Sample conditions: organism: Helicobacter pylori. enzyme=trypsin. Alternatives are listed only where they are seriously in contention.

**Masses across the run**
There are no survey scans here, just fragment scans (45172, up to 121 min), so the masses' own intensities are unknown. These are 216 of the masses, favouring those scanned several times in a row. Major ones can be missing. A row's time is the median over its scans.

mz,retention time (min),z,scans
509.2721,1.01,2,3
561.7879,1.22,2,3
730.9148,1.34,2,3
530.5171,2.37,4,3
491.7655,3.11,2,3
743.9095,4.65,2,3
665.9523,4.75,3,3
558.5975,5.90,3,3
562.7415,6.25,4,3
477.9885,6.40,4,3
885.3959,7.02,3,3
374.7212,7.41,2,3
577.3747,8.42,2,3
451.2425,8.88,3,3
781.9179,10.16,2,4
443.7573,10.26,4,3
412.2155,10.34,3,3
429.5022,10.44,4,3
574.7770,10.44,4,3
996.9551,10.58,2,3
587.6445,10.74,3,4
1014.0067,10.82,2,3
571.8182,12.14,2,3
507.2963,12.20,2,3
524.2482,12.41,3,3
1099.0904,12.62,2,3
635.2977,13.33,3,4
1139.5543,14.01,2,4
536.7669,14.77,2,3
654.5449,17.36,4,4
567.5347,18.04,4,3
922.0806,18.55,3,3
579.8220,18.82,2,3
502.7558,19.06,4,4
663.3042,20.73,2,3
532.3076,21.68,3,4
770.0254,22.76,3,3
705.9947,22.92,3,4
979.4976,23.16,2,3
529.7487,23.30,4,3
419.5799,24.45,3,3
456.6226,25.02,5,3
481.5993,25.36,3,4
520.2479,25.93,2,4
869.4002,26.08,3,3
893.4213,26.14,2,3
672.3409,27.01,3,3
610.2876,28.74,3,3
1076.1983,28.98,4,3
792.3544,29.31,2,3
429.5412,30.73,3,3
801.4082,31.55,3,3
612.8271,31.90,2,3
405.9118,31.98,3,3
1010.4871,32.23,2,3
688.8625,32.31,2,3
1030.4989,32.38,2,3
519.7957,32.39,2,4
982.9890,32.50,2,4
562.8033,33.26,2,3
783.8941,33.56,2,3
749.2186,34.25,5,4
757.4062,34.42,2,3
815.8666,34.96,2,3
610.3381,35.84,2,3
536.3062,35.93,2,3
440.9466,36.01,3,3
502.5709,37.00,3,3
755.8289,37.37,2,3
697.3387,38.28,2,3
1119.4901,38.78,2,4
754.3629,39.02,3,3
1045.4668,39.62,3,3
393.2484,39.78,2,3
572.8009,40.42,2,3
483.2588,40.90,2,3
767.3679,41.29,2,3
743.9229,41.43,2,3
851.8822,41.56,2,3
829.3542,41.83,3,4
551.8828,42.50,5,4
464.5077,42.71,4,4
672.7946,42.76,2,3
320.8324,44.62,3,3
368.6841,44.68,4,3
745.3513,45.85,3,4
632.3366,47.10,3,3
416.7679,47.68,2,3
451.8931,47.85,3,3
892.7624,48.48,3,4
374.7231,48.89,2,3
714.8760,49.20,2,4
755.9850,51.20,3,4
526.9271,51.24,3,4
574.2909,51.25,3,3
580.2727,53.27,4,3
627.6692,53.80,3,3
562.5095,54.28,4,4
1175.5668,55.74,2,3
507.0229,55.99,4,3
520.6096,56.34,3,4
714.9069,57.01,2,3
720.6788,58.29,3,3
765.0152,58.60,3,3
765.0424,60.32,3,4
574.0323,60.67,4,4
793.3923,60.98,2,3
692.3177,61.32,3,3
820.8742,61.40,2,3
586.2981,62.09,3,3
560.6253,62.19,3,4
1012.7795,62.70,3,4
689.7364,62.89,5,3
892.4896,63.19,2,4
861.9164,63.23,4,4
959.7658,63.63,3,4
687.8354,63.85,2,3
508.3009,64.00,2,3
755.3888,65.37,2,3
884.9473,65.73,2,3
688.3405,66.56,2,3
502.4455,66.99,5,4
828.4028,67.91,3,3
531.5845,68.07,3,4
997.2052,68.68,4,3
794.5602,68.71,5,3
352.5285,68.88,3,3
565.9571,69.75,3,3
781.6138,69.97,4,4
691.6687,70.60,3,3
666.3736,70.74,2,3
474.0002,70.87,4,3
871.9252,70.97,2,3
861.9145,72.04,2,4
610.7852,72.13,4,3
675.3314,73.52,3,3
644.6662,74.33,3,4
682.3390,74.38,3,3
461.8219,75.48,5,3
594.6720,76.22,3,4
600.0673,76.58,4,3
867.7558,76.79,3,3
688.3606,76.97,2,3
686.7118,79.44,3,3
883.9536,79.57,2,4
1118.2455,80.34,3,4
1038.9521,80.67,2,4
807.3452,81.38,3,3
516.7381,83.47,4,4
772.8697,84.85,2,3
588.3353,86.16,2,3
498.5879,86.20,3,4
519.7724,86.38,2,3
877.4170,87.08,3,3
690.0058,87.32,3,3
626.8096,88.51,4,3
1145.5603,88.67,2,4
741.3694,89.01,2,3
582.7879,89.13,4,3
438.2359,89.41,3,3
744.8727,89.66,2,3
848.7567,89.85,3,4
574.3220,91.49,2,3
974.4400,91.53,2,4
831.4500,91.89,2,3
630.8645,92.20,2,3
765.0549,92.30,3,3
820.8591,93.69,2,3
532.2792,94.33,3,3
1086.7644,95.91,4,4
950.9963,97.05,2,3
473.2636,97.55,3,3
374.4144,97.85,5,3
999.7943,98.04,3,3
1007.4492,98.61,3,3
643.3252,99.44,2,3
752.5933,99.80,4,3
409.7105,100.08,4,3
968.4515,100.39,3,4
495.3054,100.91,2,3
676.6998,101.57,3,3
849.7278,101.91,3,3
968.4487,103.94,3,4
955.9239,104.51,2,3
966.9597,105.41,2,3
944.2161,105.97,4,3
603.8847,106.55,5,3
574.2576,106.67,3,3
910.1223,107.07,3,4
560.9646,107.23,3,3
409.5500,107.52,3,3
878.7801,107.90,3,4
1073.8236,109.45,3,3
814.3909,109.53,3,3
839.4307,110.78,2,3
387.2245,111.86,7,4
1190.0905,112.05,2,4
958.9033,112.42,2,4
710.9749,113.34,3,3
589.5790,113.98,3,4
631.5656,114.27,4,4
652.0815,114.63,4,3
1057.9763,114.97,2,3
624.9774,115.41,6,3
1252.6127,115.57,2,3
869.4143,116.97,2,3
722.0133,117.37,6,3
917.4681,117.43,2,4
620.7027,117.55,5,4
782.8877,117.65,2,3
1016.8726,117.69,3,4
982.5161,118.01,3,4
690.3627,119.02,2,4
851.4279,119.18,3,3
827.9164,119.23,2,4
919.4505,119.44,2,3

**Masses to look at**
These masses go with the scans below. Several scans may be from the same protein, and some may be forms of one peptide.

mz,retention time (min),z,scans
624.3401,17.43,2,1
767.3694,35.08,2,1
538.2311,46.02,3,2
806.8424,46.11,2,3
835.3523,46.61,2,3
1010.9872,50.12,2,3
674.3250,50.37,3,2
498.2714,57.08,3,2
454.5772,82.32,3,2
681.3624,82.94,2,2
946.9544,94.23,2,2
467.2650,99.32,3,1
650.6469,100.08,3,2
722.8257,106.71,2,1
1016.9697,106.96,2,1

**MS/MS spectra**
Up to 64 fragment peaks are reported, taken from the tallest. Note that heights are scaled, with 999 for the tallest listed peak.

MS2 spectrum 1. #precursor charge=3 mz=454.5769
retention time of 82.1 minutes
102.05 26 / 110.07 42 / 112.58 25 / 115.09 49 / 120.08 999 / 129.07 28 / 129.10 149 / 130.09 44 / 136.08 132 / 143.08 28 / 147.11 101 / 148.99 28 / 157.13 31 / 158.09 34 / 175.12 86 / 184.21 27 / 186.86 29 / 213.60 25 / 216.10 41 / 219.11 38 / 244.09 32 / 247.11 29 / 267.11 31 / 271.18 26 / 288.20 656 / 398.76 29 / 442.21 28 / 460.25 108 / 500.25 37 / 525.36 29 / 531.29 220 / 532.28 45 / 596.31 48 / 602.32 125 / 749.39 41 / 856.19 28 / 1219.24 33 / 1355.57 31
Explained peaks:
| m/z | ion |
|---|---|
| 115.09 | internal-AA-CO |
| 120.08 | Imm-F |
| 129.07 | internal-AG |
| 143.08 | internal-AA |
| 158.09 | y1-NH3 |
| 175.12 | y1 |
| 216.10 | b2 |
| 219.11 | internal-FA |
| 244.09 | internal-AGD |
| 271.18 | y2-NH3 |
| 288.20 | y2 |
| 460.25 | y4 |
| 500.25 | b5 |
| 531.29 | y5 |
| 596.31 | b6-NH3 |
| 602.32 | y6 |
| 749.39 | y7 |
Best candidate: TNVQGLFAAGDIR
Assignment confidence: 99%

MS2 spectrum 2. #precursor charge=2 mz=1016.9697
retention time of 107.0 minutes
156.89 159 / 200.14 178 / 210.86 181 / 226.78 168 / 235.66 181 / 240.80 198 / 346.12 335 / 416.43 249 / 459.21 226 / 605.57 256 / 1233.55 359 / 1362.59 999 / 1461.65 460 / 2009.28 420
Explained peaks:
| m/z | ion |
|---|---|
| 346.12 | b3 |
| 459.21 | b4 |
| 1233.55 | y10 |
| 1362.59 | y11 |
| 1461.65 | y12 |
Best candidate: ETDLIVEDFSSYSDERK
Assignment confidence: 90%

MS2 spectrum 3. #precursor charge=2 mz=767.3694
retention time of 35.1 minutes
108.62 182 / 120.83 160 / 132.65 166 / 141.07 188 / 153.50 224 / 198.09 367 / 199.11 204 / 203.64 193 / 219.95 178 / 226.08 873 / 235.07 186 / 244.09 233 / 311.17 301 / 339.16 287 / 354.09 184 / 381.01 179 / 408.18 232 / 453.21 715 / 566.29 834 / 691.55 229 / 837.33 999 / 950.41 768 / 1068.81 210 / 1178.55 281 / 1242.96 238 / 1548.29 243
Explained peaks: nothing assigned
Best candidate: unknown

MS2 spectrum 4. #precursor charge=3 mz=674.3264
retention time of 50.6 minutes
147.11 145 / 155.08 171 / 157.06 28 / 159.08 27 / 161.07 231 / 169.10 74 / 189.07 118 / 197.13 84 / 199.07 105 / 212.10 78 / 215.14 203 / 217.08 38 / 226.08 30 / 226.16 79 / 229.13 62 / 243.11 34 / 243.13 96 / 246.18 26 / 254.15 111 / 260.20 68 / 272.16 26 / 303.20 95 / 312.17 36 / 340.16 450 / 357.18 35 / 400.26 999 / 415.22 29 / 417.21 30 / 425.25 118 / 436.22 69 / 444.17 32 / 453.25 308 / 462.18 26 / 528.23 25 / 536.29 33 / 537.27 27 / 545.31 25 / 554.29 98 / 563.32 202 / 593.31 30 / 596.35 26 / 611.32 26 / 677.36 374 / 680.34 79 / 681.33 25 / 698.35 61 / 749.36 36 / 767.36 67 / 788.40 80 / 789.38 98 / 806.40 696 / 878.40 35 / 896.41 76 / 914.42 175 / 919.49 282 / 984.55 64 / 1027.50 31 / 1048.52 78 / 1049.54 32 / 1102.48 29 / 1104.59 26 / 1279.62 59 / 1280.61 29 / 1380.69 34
Explained peaks:
| m/z | ion |
|---|---|
| 147.11 | y1 |
| 155.08 | internal-PG |
| 159.08 | internal-TG |
| 161.07 | a2 |
| 189.07 | b2 |
| 197.13 | internal-IT-H2O |
| 199.07 | internal-SE-H2O |
| 212.10 | internal-PGG |
| 215.14 | internal-IT |
| 217.08 | internal-SE |
| 243.11 | internal-GGQ |
| 243.13 | internal-EI |
| 246.18 | y2 |
| 254.15 | internal-PGV |
| 272.16 | internal-ITG |
| 303.20 | y3 |
| 340.16 | internal-PGGQ |
| 400.26 | y4 |
| 417.21 | internal-YPGV |
| 453.25 | internal-PGGQI |
| 528.23 | b6 |
| 554.29 | internal-PGGQIT |
| 563.32 | y5 |
| 677.36 | y6 |
| 788.40 | y7-H2O |
| 789.38 | y7-NH3 |
| 806.40 | y7 |
| 919.49 | y8 |
| 1048.52 | y9 |
| 1102.48 | b12 |
| 1279.62 | y12 |
Best candidate: GMPGGQITGSSEIENYPGVK
Assignment confidence: 99%

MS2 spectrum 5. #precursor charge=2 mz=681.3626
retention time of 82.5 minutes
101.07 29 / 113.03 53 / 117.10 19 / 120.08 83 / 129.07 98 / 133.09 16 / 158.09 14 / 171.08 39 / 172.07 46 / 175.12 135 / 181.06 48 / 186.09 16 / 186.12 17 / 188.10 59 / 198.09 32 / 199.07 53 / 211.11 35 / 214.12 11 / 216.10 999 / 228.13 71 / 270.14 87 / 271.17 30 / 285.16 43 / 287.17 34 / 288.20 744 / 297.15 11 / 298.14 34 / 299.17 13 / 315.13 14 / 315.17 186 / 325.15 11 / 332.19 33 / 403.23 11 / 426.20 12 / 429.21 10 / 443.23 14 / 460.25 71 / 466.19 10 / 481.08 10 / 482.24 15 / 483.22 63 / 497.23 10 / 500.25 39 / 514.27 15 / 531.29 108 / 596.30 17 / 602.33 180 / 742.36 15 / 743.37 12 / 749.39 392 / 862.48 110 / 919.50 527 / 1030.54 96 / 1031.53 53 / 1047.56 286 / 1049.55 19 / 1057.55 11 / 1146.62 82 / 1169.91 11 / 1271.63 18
The same neutral mass as scan 1, in a different charge state and at about the same time. The peaks in common include scan 1's b2, b5, y1, y2, y4, y5, y6 and y7.
Explained peaks:
| m/z | ion |
|---|---|
| 101.07 | Imm-Q |
| 120.08 | Imm-F |
| 129.07 | internal-AG |
| 158.09 | y1-NH3 |
| 175.12 | y1 |
| 186.09 | internal-QG |
| 186.12 | internal-NV-CO |
| 188.10 | a2 |
| 198.09 | b2-H2O |
| 199.07 | b2-NH3 |
| 214.12 | internal-NV |
| 216.10 | b2 |
| 228.13 | internal-VQ |
| 271.17 | y2-NH3 |
| 285.16 | internal-VQG |
| 287.17 | a3 |
| 288.20 | y2 |
| 297.15 | b3-H2O |
| 298.14 | b3-NH3 |
| 299.17 | internal-QGL |
| 315.13 | internal-AAGD |
| 315.17 | b3 |
| 403.23 | y3 |
| 426.20 | b4-NH3 |
| 443.23 | b4 |
| 460.25 | y4 |
| 482.24 | b5-H2O |
| 483.22 | b5-NH3 |
| 500.25 | b5 |
| 514.27 | y5-NH3 |
| 531.29 | y5 |
| 596.30 | b6-NH3 |
| 602.33 | y6 |
| 743.37 | b7-NH3 |
| 749.39 | y7 |
| 862.48 | y8 |
| 919.50 | y9 |
| 1047.56 | y10 |
| 1146.62 | y11 |
Best candidate: TNVQGLFAAGDIR
Assignment confidence: 99%

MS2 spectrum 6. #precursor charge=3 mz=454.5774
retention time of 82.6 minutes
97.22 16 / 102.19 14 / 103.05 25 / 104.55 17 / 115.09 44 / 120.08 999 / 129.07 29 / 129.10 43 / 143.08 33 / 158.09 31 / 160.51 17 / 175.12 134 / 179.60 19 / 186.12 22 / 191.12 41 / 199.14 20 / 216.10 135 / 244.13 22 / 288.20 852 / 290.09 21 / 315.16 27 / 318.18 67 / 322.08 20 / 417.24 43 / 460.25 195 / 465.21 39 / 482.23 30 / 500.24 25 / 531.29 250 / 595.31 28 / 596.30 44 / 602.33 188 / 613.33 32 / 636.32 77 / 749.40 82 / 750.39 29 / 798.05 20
The same neutral mass as scan 5, in a different charge state and at about the same time. Recurring here: that scan's b3, b5, y1, y2, y4, y5, y6 and y7.
Explained peaks:
| m/z | ion |
|---|---|
| 115.09 | internal-AA-CO |
| 120.08 | Imm-F |
| 129.07 | internal-AG |
| 143.08 | internal-AA |
| 158.09 | y1-NH3 |
| 175.12 | y1 |
| 216.10 | b2 |
| 288.20 | y2 |
| 315.16 | b3 |
| 460.25 | y4 |
| 482.23 | b5-H2O |
| 500.24 | b5 |
| 531.29 | y5 |
| 596.30 | b6-NH3 |
| 602.33 | y6 |
| 613.33 | b6 |
| 749.40 | y7 |
Best candidate: TNVQGLFAAGDIR
Assignment confidence: 99%

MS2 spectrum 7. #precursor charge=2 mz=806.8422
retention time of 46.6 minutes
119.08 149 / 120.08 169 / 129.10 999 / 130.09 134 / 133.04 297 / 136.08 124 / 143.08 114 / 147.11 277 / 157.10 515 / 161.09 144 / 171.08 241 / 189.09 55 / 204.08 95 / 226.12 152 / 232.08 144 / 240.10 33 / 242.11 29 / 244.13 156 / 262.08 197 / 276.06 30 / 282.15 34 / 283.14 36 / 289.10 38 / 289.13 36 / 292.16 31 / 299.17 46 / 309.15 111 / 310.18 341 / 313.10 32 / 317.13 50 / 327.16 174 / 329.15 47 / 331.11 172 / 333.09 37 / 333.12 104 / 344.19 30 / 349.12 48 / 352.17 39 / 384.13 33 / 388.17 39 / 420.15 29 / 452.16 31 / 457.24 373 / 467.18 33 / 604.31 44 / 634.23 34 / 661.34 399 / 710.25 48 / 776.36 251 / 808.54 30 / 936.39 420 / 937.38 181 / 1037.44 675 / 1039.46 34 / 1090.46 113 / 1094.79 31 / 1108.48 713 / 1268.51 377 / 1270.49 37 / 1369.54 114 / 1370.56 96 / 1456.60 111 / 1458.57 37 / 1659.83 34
Explained peaks:
| m/z | ion |
|---|---|
| 120.08 | Imm-F |
| 129.10 | a2 |
| 130.09 | y1-NH3 |
| 133.04 | Imm-C(cam) |
| 136.08 | Imm-Y |
| 147.11 | y1 |
| 157.10 | b2 |
| 161.09 | internal-ST-CO |
| 171.08 | internal-ST-H2O |
| 189.09 | internal-ST |
| 204.08 | internal-C(cam)A-CO |
| 226.12 | b3-H2O |
| 232.08 | internal-C(cam)A |
| 244.13 | b3 |
| 262.08 | internal-TC(cam) |
| 292.16 | y2-H2O |
| 310.18 | y2 |
| 327.16 | b4-H2O |
| 331.11 | internal-STC(cam)-H2O |
| 333.09 | internal-C(cam)DG |
| 333.12 | internal-TC(cam)A |
| 349.12 | internal-STC(cam) |
| 352.17 | internal-GFF |
| 420.15 | internal-STC(cam)A |
| 457.24 | y3 |
| 604.31 | y4 |
| 661.34 | y5 |
| 776.36 | y6 |
| 936.39 | y7 |
| 1037.44 | y8 |
| 1090.46 | y9-H2O |
| 1108.48 | y9 |
| 1268.51 | y10 |
| 1369.54 | y11 |
| 1456.60 | y12 |
Best candidate: GVSTC(cam)ATC(cam)DGFFYK
Assignment confidence: 99%

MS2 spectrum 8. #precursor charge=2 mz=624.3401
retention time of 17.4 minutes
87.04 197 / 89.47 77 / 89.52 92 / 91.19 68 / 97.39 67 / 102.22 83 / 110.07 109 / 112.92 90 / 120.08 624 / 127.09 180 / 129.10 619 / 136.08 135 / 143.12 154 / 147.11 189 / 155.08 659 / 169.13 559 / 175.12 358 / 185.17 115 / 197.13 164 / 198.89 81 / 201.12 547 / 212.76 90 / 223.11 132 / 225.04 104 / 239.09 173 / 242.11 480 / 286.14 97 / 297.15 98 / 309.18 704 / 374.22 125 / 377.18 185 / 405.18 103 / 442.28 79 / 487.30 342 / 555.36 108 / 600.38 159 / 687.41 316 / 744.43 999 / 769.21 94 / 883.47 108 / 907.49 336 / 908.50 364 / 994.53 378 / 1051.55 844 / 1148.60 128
Explained peaks:
| m/z | ion |
|---|---|
| 127.09 | internal-PG-CO |
| 136.08 | Imm-Y |
| 155.08 | internal-PG |
| 169.13 | a2 |
| 175.12 | y1 |
| 197.13 | b2 |
| 201.12 | internal-SL |
| 242.11 | internal-PGS |
| 374.22 | y3 |
| 405.18 | internal-PGSY |
| 487.30 | y4 |
| 600.38 | y5 |
| 687.41 | y6 |
| 744.43 | y7 |
| 907.49 | y8 |
| 908.50 | y8 iso1 |
| 994.53 | y9 |
| 1051.55 | y10 |
| 1148.60 | y11 |
Best candidate: VPGSYGSLIQAR
Assignment confidence: 99%

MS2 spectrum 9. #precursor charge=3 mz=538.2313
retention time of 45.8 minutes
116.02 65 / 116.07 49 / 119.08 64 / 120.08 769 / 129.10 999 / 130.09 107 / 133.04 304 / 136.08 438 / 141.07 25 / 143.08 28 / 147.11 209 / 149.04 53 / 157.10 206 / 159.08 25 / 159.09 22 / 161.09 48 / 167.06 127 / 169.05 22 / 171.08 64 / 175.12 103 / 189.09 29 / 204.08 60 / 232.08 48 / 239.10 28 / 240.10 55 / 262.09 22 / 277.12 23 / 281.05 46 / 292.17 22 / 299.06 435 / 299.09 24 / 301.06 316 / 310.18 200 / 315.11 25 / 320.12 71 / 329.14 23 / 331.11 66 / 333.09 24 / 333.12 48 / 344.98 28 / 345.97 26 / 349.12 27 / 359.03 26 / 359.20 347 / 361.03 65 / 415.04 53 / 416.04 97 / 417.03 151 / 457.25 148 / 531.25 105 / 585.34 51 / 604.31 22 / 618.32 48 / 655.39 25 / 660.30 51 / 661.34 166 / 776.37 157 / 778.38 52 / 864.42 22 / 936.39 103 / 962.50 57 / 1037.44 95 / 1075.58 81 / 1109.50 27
The same neutral mass as scan 7, at another charge. The peaks in common include that scan's y1, y2, y3, y4, y5, y6, y7 and y8.
Explained peaks:
| m/z | ion |
|---|---|
| 120.08 | Imm-F |
| 129.10 | a2 |
| 130.09 | y1-NH3 |
| 133.04 | Imm-C(cam) |
| 136.08 | Imm-Y |
| 147.11 | y1 |
| 157.10 | b2 |
| 161.09 | internal-ST-CO |
| 171.08 | internal-ST-H2O |
| 189.09 | internal-ST |
| 204.08 | internal-C(cam)A-CO |
| 232.08 | internal-C(cam)A |
| 262.09 | internal-TC(cam) |
| 292.17 | y2-H2O |
| 310.18 | y2 |
| 315.11 | internal-TC(cam)A-H2O |
| 320.12 | internal-DGF |
| 331.11 | internal-STC(cam)-H2O |
| 333.09 | internal-C(cam)DG |
| 333.12 | internal-TC(cam)A |
| 349.12 | internal-STC(cam) |
| 457.25 | y3 |
| 604.31 | y4 |
| 661.34 | y5 |
| 776.37 | y6 |
| 936.39 | y7 |
| 1037.44 | y8 |
Best candidate: GVSTC(cam)ATC(cam)DGFFYK
Assignment confidence: 99%

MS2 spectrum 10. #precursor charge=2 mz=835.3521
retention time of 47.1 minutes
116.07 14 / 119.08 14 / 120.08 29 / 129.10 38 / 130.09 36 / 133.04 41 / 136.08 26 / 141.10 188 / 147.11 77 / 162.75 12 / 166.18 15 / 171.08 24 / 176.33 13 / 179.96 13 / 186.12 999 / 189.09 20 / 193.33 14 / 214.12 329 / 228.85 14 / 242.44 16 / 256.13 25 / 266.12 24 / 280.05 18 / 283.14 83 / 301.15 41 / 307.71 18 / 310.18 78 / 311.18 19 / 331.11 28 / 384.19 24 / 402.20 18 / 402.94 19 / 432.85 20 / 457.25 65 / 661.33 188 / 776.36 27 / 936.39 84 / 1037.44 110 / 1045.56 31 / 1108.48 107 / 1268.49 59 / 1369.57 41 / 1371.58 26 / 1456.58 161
Against scan 9, this peptide measures about 57.02 Da heavier. Recurring here: scan 9's y1, y2, y3, y5, y6, y7 and y8. Moved by the same mass: that scan's b2 to 214.12.
Explained peaks:
| m/z | ion |
|---|---|
| 120.08 | Imm-F |
| 129.10 | y1-H2O |
| 130.09 | y1-NH3 |
| 133.04 | Imm-C(cam) |
| 136.08 | Imm-Y |
| 147.11 | y1 |
| 171.08 | internal-ST-H2O |
| 186.12 | a2 |
| 189.09 | internal-ST |
| 214.12 | b2 |
| 283.14 | b3-H2O |
| 301.15 | b3 |
| 310.18 | y2 |
| 384.19 | b4-H2O |
| 402.20 | b4 |
| 457.25 | y3 |
| 661.33 | y5 |
| 776.36 | y6 |
| 936.39 | y7 |
| 1037.44 | y8 |
| 1108.48 | y9 |
| 1268.49 | y10 |
| 1369.57 | y11 |
| 1456.58 | y12 |
Best candidate: (cam)-GVSTC(cam)ATC(cam)DGFFYK
Assignment confidence: 65%

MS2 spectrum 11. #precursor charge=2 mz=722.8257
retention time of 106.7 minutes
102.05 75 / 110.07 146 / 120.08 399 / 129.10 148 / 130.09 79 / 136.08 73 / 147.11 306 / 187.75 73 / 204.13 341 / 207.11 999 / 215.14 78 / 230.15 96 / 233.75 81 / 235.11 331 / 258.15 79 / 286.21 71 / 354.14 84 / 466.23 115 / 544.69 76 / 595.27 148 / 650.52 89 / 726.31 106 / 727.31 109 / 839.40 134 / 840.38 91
Explained peaks:
| m/z | ion |
|---|---|
| 102.05 | Imm-E |
| 120.08 | Imm-F |
| 129.10 | y1-H2O |
| 130.09 | y1-NH3 |
| 147.11 | y1 |
| 204.13 | y2 |
| 207.11 | a2 |
| 235.11 | b2 |
| 466.23 | y4 |
| 595.27 | y5 |
| 726.31 | y6 |
| 839.40 | y7 |
Best candidate: SFENQIMEFDGK
Assignment confidence: 99%

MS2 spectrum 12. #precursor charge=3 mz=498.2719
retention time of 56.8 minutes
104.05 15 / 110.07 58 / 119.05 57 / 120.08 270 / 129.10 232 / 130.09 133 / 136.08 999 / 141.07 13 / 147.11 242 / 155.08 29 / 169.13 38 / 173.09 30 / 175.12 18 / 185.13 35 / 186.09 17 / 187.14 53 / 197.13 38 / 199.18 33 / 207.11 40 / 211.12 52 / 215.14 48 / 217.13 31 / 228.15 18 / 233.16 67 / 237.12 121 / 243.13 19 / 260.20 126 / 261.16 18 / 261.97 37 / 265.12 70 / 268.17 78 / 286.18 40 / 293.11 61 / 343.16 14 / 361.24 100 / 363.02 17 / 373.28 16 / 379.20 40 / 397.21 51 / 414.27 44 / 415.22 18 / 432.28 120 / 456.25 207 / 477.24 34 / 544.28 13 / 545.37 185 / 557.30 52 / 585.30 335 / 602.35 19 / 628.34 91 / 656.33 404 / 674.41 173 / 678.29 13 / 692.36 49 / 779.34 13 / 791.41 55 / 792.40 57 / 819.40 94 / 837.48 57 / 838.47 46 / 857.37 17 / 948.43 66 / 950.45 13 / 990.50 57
Explained peaks:
| m/z | ion |
|---|---|
| 129.10 | y1-H2O |
| 130.09 | y1-NH3 |
| 136.08 | Imm-Y |
| 147.11 | y1 |
| 155.08 | internal-AT-H2O |
| 173.09 | internal-AT |
| 185.13 | internal-LA |
| 187.14 | internal-TI-CO |
| 197.13 | internal-TI-H2O |
| 211.12 | b2-NH3 |
| 215.14 | internal-TI |
| 228.15 | b2 |
| 243.13 | internal-EL |
| 260.20 | y2 |
| 265.12 | internal-YE-CO |
| 268.17 | internal-LAT-H2O |
| 286.18 | internal-LAT |
| 293.11 | internal-YE |
| 361.24 | y3 |
| 414.27 | y4-H2O |
| 415.22 | internal-ELAT |
| 432.28 | y4 |
| 456.25 | b4 |
| 545.37 | y5 |
| 557.30 | a5 |
| 585.30 | b5 |
| 628.34 | a6 |
| 656.33 | b6 |
| 674.41 | y6 |
| 791.41 | a7 |
| 792.40 | a7 iso1 |
| 819.40 | b7 |
| 837.48 | y7 |
Best candidate: ARLDEAYELATIK
Assignment confidence: 99%

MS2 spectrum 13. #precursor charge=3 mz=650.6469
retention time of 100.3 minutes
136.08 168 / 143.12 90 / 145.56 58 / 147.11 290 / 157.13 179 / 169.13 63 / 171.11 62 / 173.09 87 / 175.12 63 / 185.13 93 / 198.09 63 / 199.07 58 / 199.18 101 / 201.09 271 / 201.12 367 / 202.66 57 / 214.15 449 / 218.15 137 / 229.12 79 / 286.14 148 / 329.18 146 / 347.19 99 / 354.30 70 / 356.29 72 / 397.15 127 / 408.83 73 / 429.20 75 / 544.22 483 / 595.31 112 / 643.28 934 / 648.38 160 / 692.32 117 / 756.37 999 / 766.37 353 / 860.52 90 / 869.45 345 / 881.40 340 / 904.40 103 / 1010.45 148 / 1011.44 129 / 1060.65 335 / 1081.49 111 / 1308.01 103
Explained peaks:
| m/z | ion |
|---|---|
| 147.11 | y1 |
| 157.13 | internal-LA-CO |
| 173.09 | internal-AE-CO |
| 185.13 | internal-LA |
| 201.09 | internal-AE |
| 201.12 | y2-NH3 |
| 218.15 | y2 |
| 329.18 | y3-H2O |
| 347.19 | y3 |
| 397.15 | b3 |
| 544.22 | b4 |
| 595.31 | y5 |
| 643.28 | b5 |
| 692.32 | y6-NH3 |
| 756.37 | b6 |
| 766.37 | y7 |
| 869.45 | b7 |
| 881.40 | y8 |
| 1010.45 | y9 |
| 1081.49 | y10 |
Best candidate: (cam)-DSHFVILAEDGNTFEAK
Assignment confidence: 50%
Also possible: DSH(cam)FVILAEDGNTFEAK (15%); D(cam)SHFVILAEDGNTFEAK (5%)

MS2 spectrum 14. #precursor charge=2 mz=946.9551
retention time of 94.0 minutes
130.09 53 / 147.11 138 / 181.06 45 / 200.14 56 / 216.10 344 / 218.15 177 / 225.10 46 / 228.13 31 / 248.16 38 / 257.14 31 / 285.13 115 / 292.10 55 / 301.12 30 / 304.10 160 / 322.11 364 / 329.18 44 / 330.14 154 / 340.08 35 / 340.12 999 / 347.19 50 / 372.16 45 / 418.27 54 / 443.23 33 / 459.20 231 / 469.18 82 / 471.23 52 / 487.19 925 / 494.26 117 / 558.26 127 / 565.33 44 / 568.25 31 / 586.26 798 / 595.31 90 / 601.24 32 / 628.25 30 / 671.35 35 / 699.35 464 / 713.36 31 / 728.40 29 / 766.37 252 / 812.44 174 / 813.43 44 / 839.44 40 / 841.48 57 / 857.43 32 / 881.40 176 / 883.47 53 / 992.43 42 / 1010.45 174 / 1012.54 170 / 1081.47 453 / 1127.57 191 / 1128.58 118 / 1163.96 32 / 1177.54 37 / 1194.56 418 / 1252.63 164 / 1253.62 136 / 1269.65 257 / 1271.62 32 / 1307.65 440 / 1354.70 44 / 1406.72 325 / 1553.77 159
Explained peaks:
| m/z | ion |
|---|---|
| 130.09 | y1-NH3 |
| 147.11 | y1 |
| 200.14 | y2-H2O |
| 216.10 | internal-NT |
| 218.15 | y2 |
| 225.10 | internal-SH |
| 257.14 | internal-HF-CO |
| 285.13 | internal-HF |
| 322.11 | b3-H2O |
| 329.18 | y3-H2O |
| 340.12 | b3 |
| 347.19 | y3 |
| 372.16 | internal-SHF |
| 459.20 | a4 |
| 469.18 | b4-H2O |
| 471.23 | internal-SHFV |
| 487.19 | b4 |
| 494.26 | y4 |
| 558.26 | a5 |
| 568.25 | b5-H2O |
| 586.26 | b5 |
| 595.31 | y5 |
| 671.35 | a6 |
| 699.35 | b6 |
| 766.37 | y7 |
| 881.40 | y8 |
| 883.47 | b8 |
| 992.43 | y9-H2O |
| 1010.45 | y9 |
| 1081.47 | y10 |
| 1177.54 | y11-NH3 |
| 1194.56 | y11 |
| 1307.65 | y12 |
| 1406.72 | y13 |
| 1553.77 | y14 |
Best candidate: DSHFVILAEDGNTFEAK
Assignment confidence: 99%

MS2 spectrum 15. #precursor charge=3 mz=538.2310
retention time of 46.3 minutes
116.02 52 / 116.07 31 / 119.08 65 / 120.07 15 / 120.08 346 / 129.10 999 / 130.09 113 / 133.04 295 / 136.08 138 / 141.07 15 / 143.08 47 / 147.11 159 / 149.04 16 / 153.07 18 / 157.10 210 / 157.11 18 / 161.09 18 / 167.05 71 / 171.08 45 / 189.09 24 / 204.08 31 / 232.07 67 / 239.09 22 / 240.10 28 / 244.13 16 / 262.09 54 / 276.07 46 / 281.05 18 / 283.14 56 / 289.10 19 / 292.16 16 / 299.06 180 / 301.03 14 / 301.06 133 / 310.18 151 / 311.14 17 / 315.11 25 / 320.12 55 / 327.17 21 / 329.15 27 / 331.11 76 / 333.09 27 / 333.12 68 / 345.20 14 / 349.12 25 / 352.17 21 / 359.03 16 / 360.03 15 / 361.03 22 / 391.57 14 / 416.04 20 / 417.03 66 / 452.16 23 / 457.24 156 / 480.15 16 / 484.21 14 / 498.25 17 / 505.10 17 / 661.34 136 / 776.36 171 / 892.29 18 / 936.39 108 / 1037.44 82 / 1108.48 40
Same precursor as scan 9. Recurring here: scan 9's b2, y1, y2, y3, y5, y6, y7 and y8.
Explained peaks:
| m/z | ion |
|---|---|
| 120.08 | Imm-F |
| 129.10 | a2 |
| 130.09 | y1-NH3 |
| 133.04 | Imm-C(cam) |
| 136.08 | Imm-Y |
| 147.11 | y1 |
| 157.10 | b2 |
| 161.09 | internal-ST-CO |
| 171.08 | internal-ST-H2O |
| 189.09 | internal-ST |
| 204.08 | internal-C(cam)A-CO |
| 232.07 | internal-C(cam)A |
| 244.13 | b3 |
| 262.09 | internal-TC(cam) |
| 276.07 | internal-C(cam)D |
| 283.14 | internal-FY-CO |
| 292.16 | y2-H2O |
| 310.18 | y2 |
| 311.14 | internal-FY |
| 315.11 | internal-TC(cam)A-H2O |
| 320.12 | internal-DGF |
| 327.17 | b4-H2O |
| 331.11 | internal-STC(cam)-H2O |
| 333.09 | internal-C(cam)DG |
| 333.12 | internal-TC(cam)A |
| 349.12 | internal-STC(cam) |
| 352.17 | internal-GFF |
| 457.24 | y3 |
| 480.15 | internal-C(cam)DGF |
| 661.34 | y5 |
| 776.36 | y6 |
| 936.39 | y7 |
| 1037.44 | y8 |
| 1108.48 | y9 |
Best candidate: GVSTC(cam)ATC(cam)DGFFYK
Assignment confidence: 99%

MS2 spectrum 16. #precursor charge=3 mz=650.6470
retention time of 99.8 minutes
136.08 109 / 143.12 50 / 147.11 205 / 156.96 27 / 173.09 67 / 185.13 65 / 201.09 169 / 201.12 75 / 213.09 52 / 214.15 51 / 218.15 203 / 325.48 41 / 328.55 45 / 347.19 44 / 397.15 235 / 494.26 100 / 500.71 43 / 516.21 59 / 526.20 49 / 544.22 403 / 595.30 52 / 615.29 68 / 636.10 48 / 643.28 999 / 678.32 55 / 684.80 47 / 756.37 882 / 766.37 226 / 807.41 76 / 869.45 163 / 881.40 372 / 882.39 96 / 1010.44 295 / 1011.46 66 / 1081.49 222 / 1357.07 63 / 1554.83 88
Against scan 14, this peptide measures about 57.02 Da heavier. Shared peaks include that scan's y2, y3, y4, y5, y7, y8, y9 and y10. Moved by the same mass: scan 14's b3 to 397.15, b4 to 544.22, b5 to 643.28, b6 to 756.37.
Explained peaks:
| m/z | ion |
|---|---|
| 147.11 | y1 |
| 173.09 | internal-AE-CO |
| 185.13 | internal-LA |
| 201.09 | internal-AE |
| 201.12 | y2-NH3 |
| 218.15 | y2 |
| 347.19 | y3 |
| 397.15 | b3 |
| 494.26 | y4 |
| 526.20 | b4-H2O |
| 544.22 | b4 |
| 595.30 | y5 |
| 615.29 | a5 |
| 643.28 | b5 |
| 678.32 | b12²⁺ |
| 756.37 | b6 |
| 766.37 | y7 |
| 869.45 | b7 |
| 881.40 | y8 |
| 1010.44 | y9 |
| 1081.49 | y10 |
Best candidate: (cam)-DSHFVILAEDGNTFEAK
Assignment confidence: 60%
Also possible: DSH(cam)FVILAEDGNTFEAK (10%)

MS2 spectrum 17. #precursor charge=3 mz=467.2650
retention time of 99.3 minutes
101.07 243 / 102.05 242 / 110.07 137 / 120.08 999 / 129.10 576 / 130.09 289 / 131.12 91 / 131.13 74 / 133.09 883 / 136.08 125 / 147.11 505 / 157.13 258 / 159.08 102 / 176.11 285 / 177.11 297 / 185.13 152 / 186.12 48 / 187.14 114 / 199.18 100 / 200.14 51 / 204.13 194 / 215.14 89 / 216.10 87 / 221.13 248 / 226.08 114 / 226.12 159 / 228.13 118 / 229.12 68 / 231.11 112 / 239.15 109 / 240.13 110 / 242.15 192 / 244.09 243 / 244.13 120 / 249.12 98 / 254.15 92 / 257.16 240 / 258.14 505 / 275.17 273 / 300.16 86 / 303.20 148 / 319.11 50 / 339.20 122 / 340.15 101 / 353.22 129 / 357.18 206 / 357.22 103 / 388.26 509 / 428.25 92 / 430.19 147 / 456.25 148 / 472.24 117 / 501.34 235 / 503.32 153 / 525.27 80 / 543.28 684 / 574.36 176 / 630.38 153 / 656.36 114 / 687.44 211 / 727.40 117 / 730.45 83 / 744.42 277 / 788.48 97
Explained peaks:
| m/z | ion |
|---|---|
| 101.07 | Imm-Q |
| 102.05 | Imm-E |
| 129.10 | y1-H2O |
| 130.09 | y1-NH3 |
| 147.11 | y1 |
| 226.12 | b2-H2O |
| 244.13 | b2 |
| 257.16 | y2-H2O |
| 258.14 | y2-NH3 |
| 275.17 | y2 |
| 300.16 | internal-IDA |
| 339.20 | b3-H2O |
| 357.18 | internal-LNE |
| 357.22 | b3 |
| 388.26 | y3 |
| 428.25 | internal-KIDA |
| 472.24 | b4 |
| 501.34 | y4 |
| 525.27 | b5-H2O |
| 543.28 | b5 |
| 630.38 | y5 |
| 656.36 | b6 |
| 727.40 | y6-NH3 |
| 744.42 | y6 |
Best candidate: DKIDALNELLQK
Assignment confidence: 99%

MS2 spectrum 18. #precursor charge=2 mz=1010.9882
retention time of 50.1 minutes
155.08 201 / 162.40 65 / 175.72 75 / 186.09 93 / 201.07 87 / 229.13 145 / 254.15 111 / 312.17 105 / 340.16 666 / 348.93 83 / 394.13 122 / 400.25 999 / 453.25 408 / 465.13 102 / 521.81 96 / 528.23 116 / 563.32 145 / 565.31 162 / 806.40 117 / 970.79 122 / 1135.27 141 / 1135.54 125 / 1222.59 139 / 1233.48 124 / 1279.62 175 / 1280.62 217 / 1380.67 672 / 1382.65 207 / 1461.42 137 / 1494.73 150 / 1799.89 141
Same neutral mass as scan 4, at another charge. Recurring here: scan 4's b6, y4, y5, y7 and y12.
Explained peaks:
| m/z | ion |
|---|---|
| 254.15 | internal-PGV |
| 340.16 | internal-PGGQ |
| 400.25 | y4 |
| 453.25 | internal-PGGQI |
| 528.23 | b6 |
| 563.32 | y5 |
| 806.40 | y7 |
| 1222.59 | y11 |
| 1279.62 | y12 |
| 1280.62 | y12 iso1 |
| 1380.67 | y13 |
Best candidate: GMPGGQITGSSEIENYPGVK
Assignment confidence: 90%

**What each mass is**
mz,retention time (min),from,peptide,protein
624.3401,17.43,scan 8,VPGSYGSLIQAR,hypD
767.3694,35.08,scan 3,unlabelled,-
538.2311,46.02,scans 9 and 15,GVSTC(cam)ATC(cam)DGFFYK,trxB
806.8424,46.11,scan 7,GVSTC(cam)ATC(cam)DGFFYK,trxB
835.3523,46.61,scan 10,(cam)-GVSTC(cam)ATC(cam)DGFFYK (uncertain),"trxB, if the peptide is right"
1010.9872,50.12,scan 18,GMPGGQITGSSEIENYPGVK,trxB
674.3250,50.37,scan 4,GMPGGQITGSSEIENYPGVK,trxB
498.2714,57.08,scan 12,ARLDEAYELATIK,hypD
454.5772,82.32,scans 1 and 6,TNVQGLFAAGDIR,trxB
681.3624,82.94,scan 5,TNVQGLFAAGDIR,trxB
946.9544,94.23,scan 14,DSHFVILAEDGNTFEAK,a variant or close relative of trxB
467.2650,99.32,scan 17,DKIDALNELLQK,R4 protein (A0AAW8XEC0)
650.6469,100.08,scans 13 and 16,(cam)-DSHFVILAEDGNTFEAK (uncertain),"a variant or close relative of trxB, if the peptide is right"
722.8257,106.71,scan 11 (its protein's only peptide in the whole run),SFENQIMEFDGK,DUF448 domain-containing protein (A0A2J9KIA3) (rests on one peptide)
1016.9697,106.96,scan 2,ETDLIVEDFSSYSDERK,R4 protein (A0AAW8XEC0)

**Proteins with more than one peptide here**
- Scans 1, 4, 5, 6, 7, 9, 14, 15 and 18: 4 peptides of Thioredoxin reductase (trxB, P56431) or of its close relatives. Scans 10, 13 and 16 may belong here too.
- Scans 2 and 17: 2 peptides of R4 protein (RGC53_06980, A0AAW8XEC0). These scans cover residues 56-67 and 100-116 of its 125 residues.
- Scans 8 and 12: 2 peptides of Hydrogenase formation protein HypD (hypD, A0AAC8N0M0). These scans cover residues 76-88 and 101-112 of its 370 residues.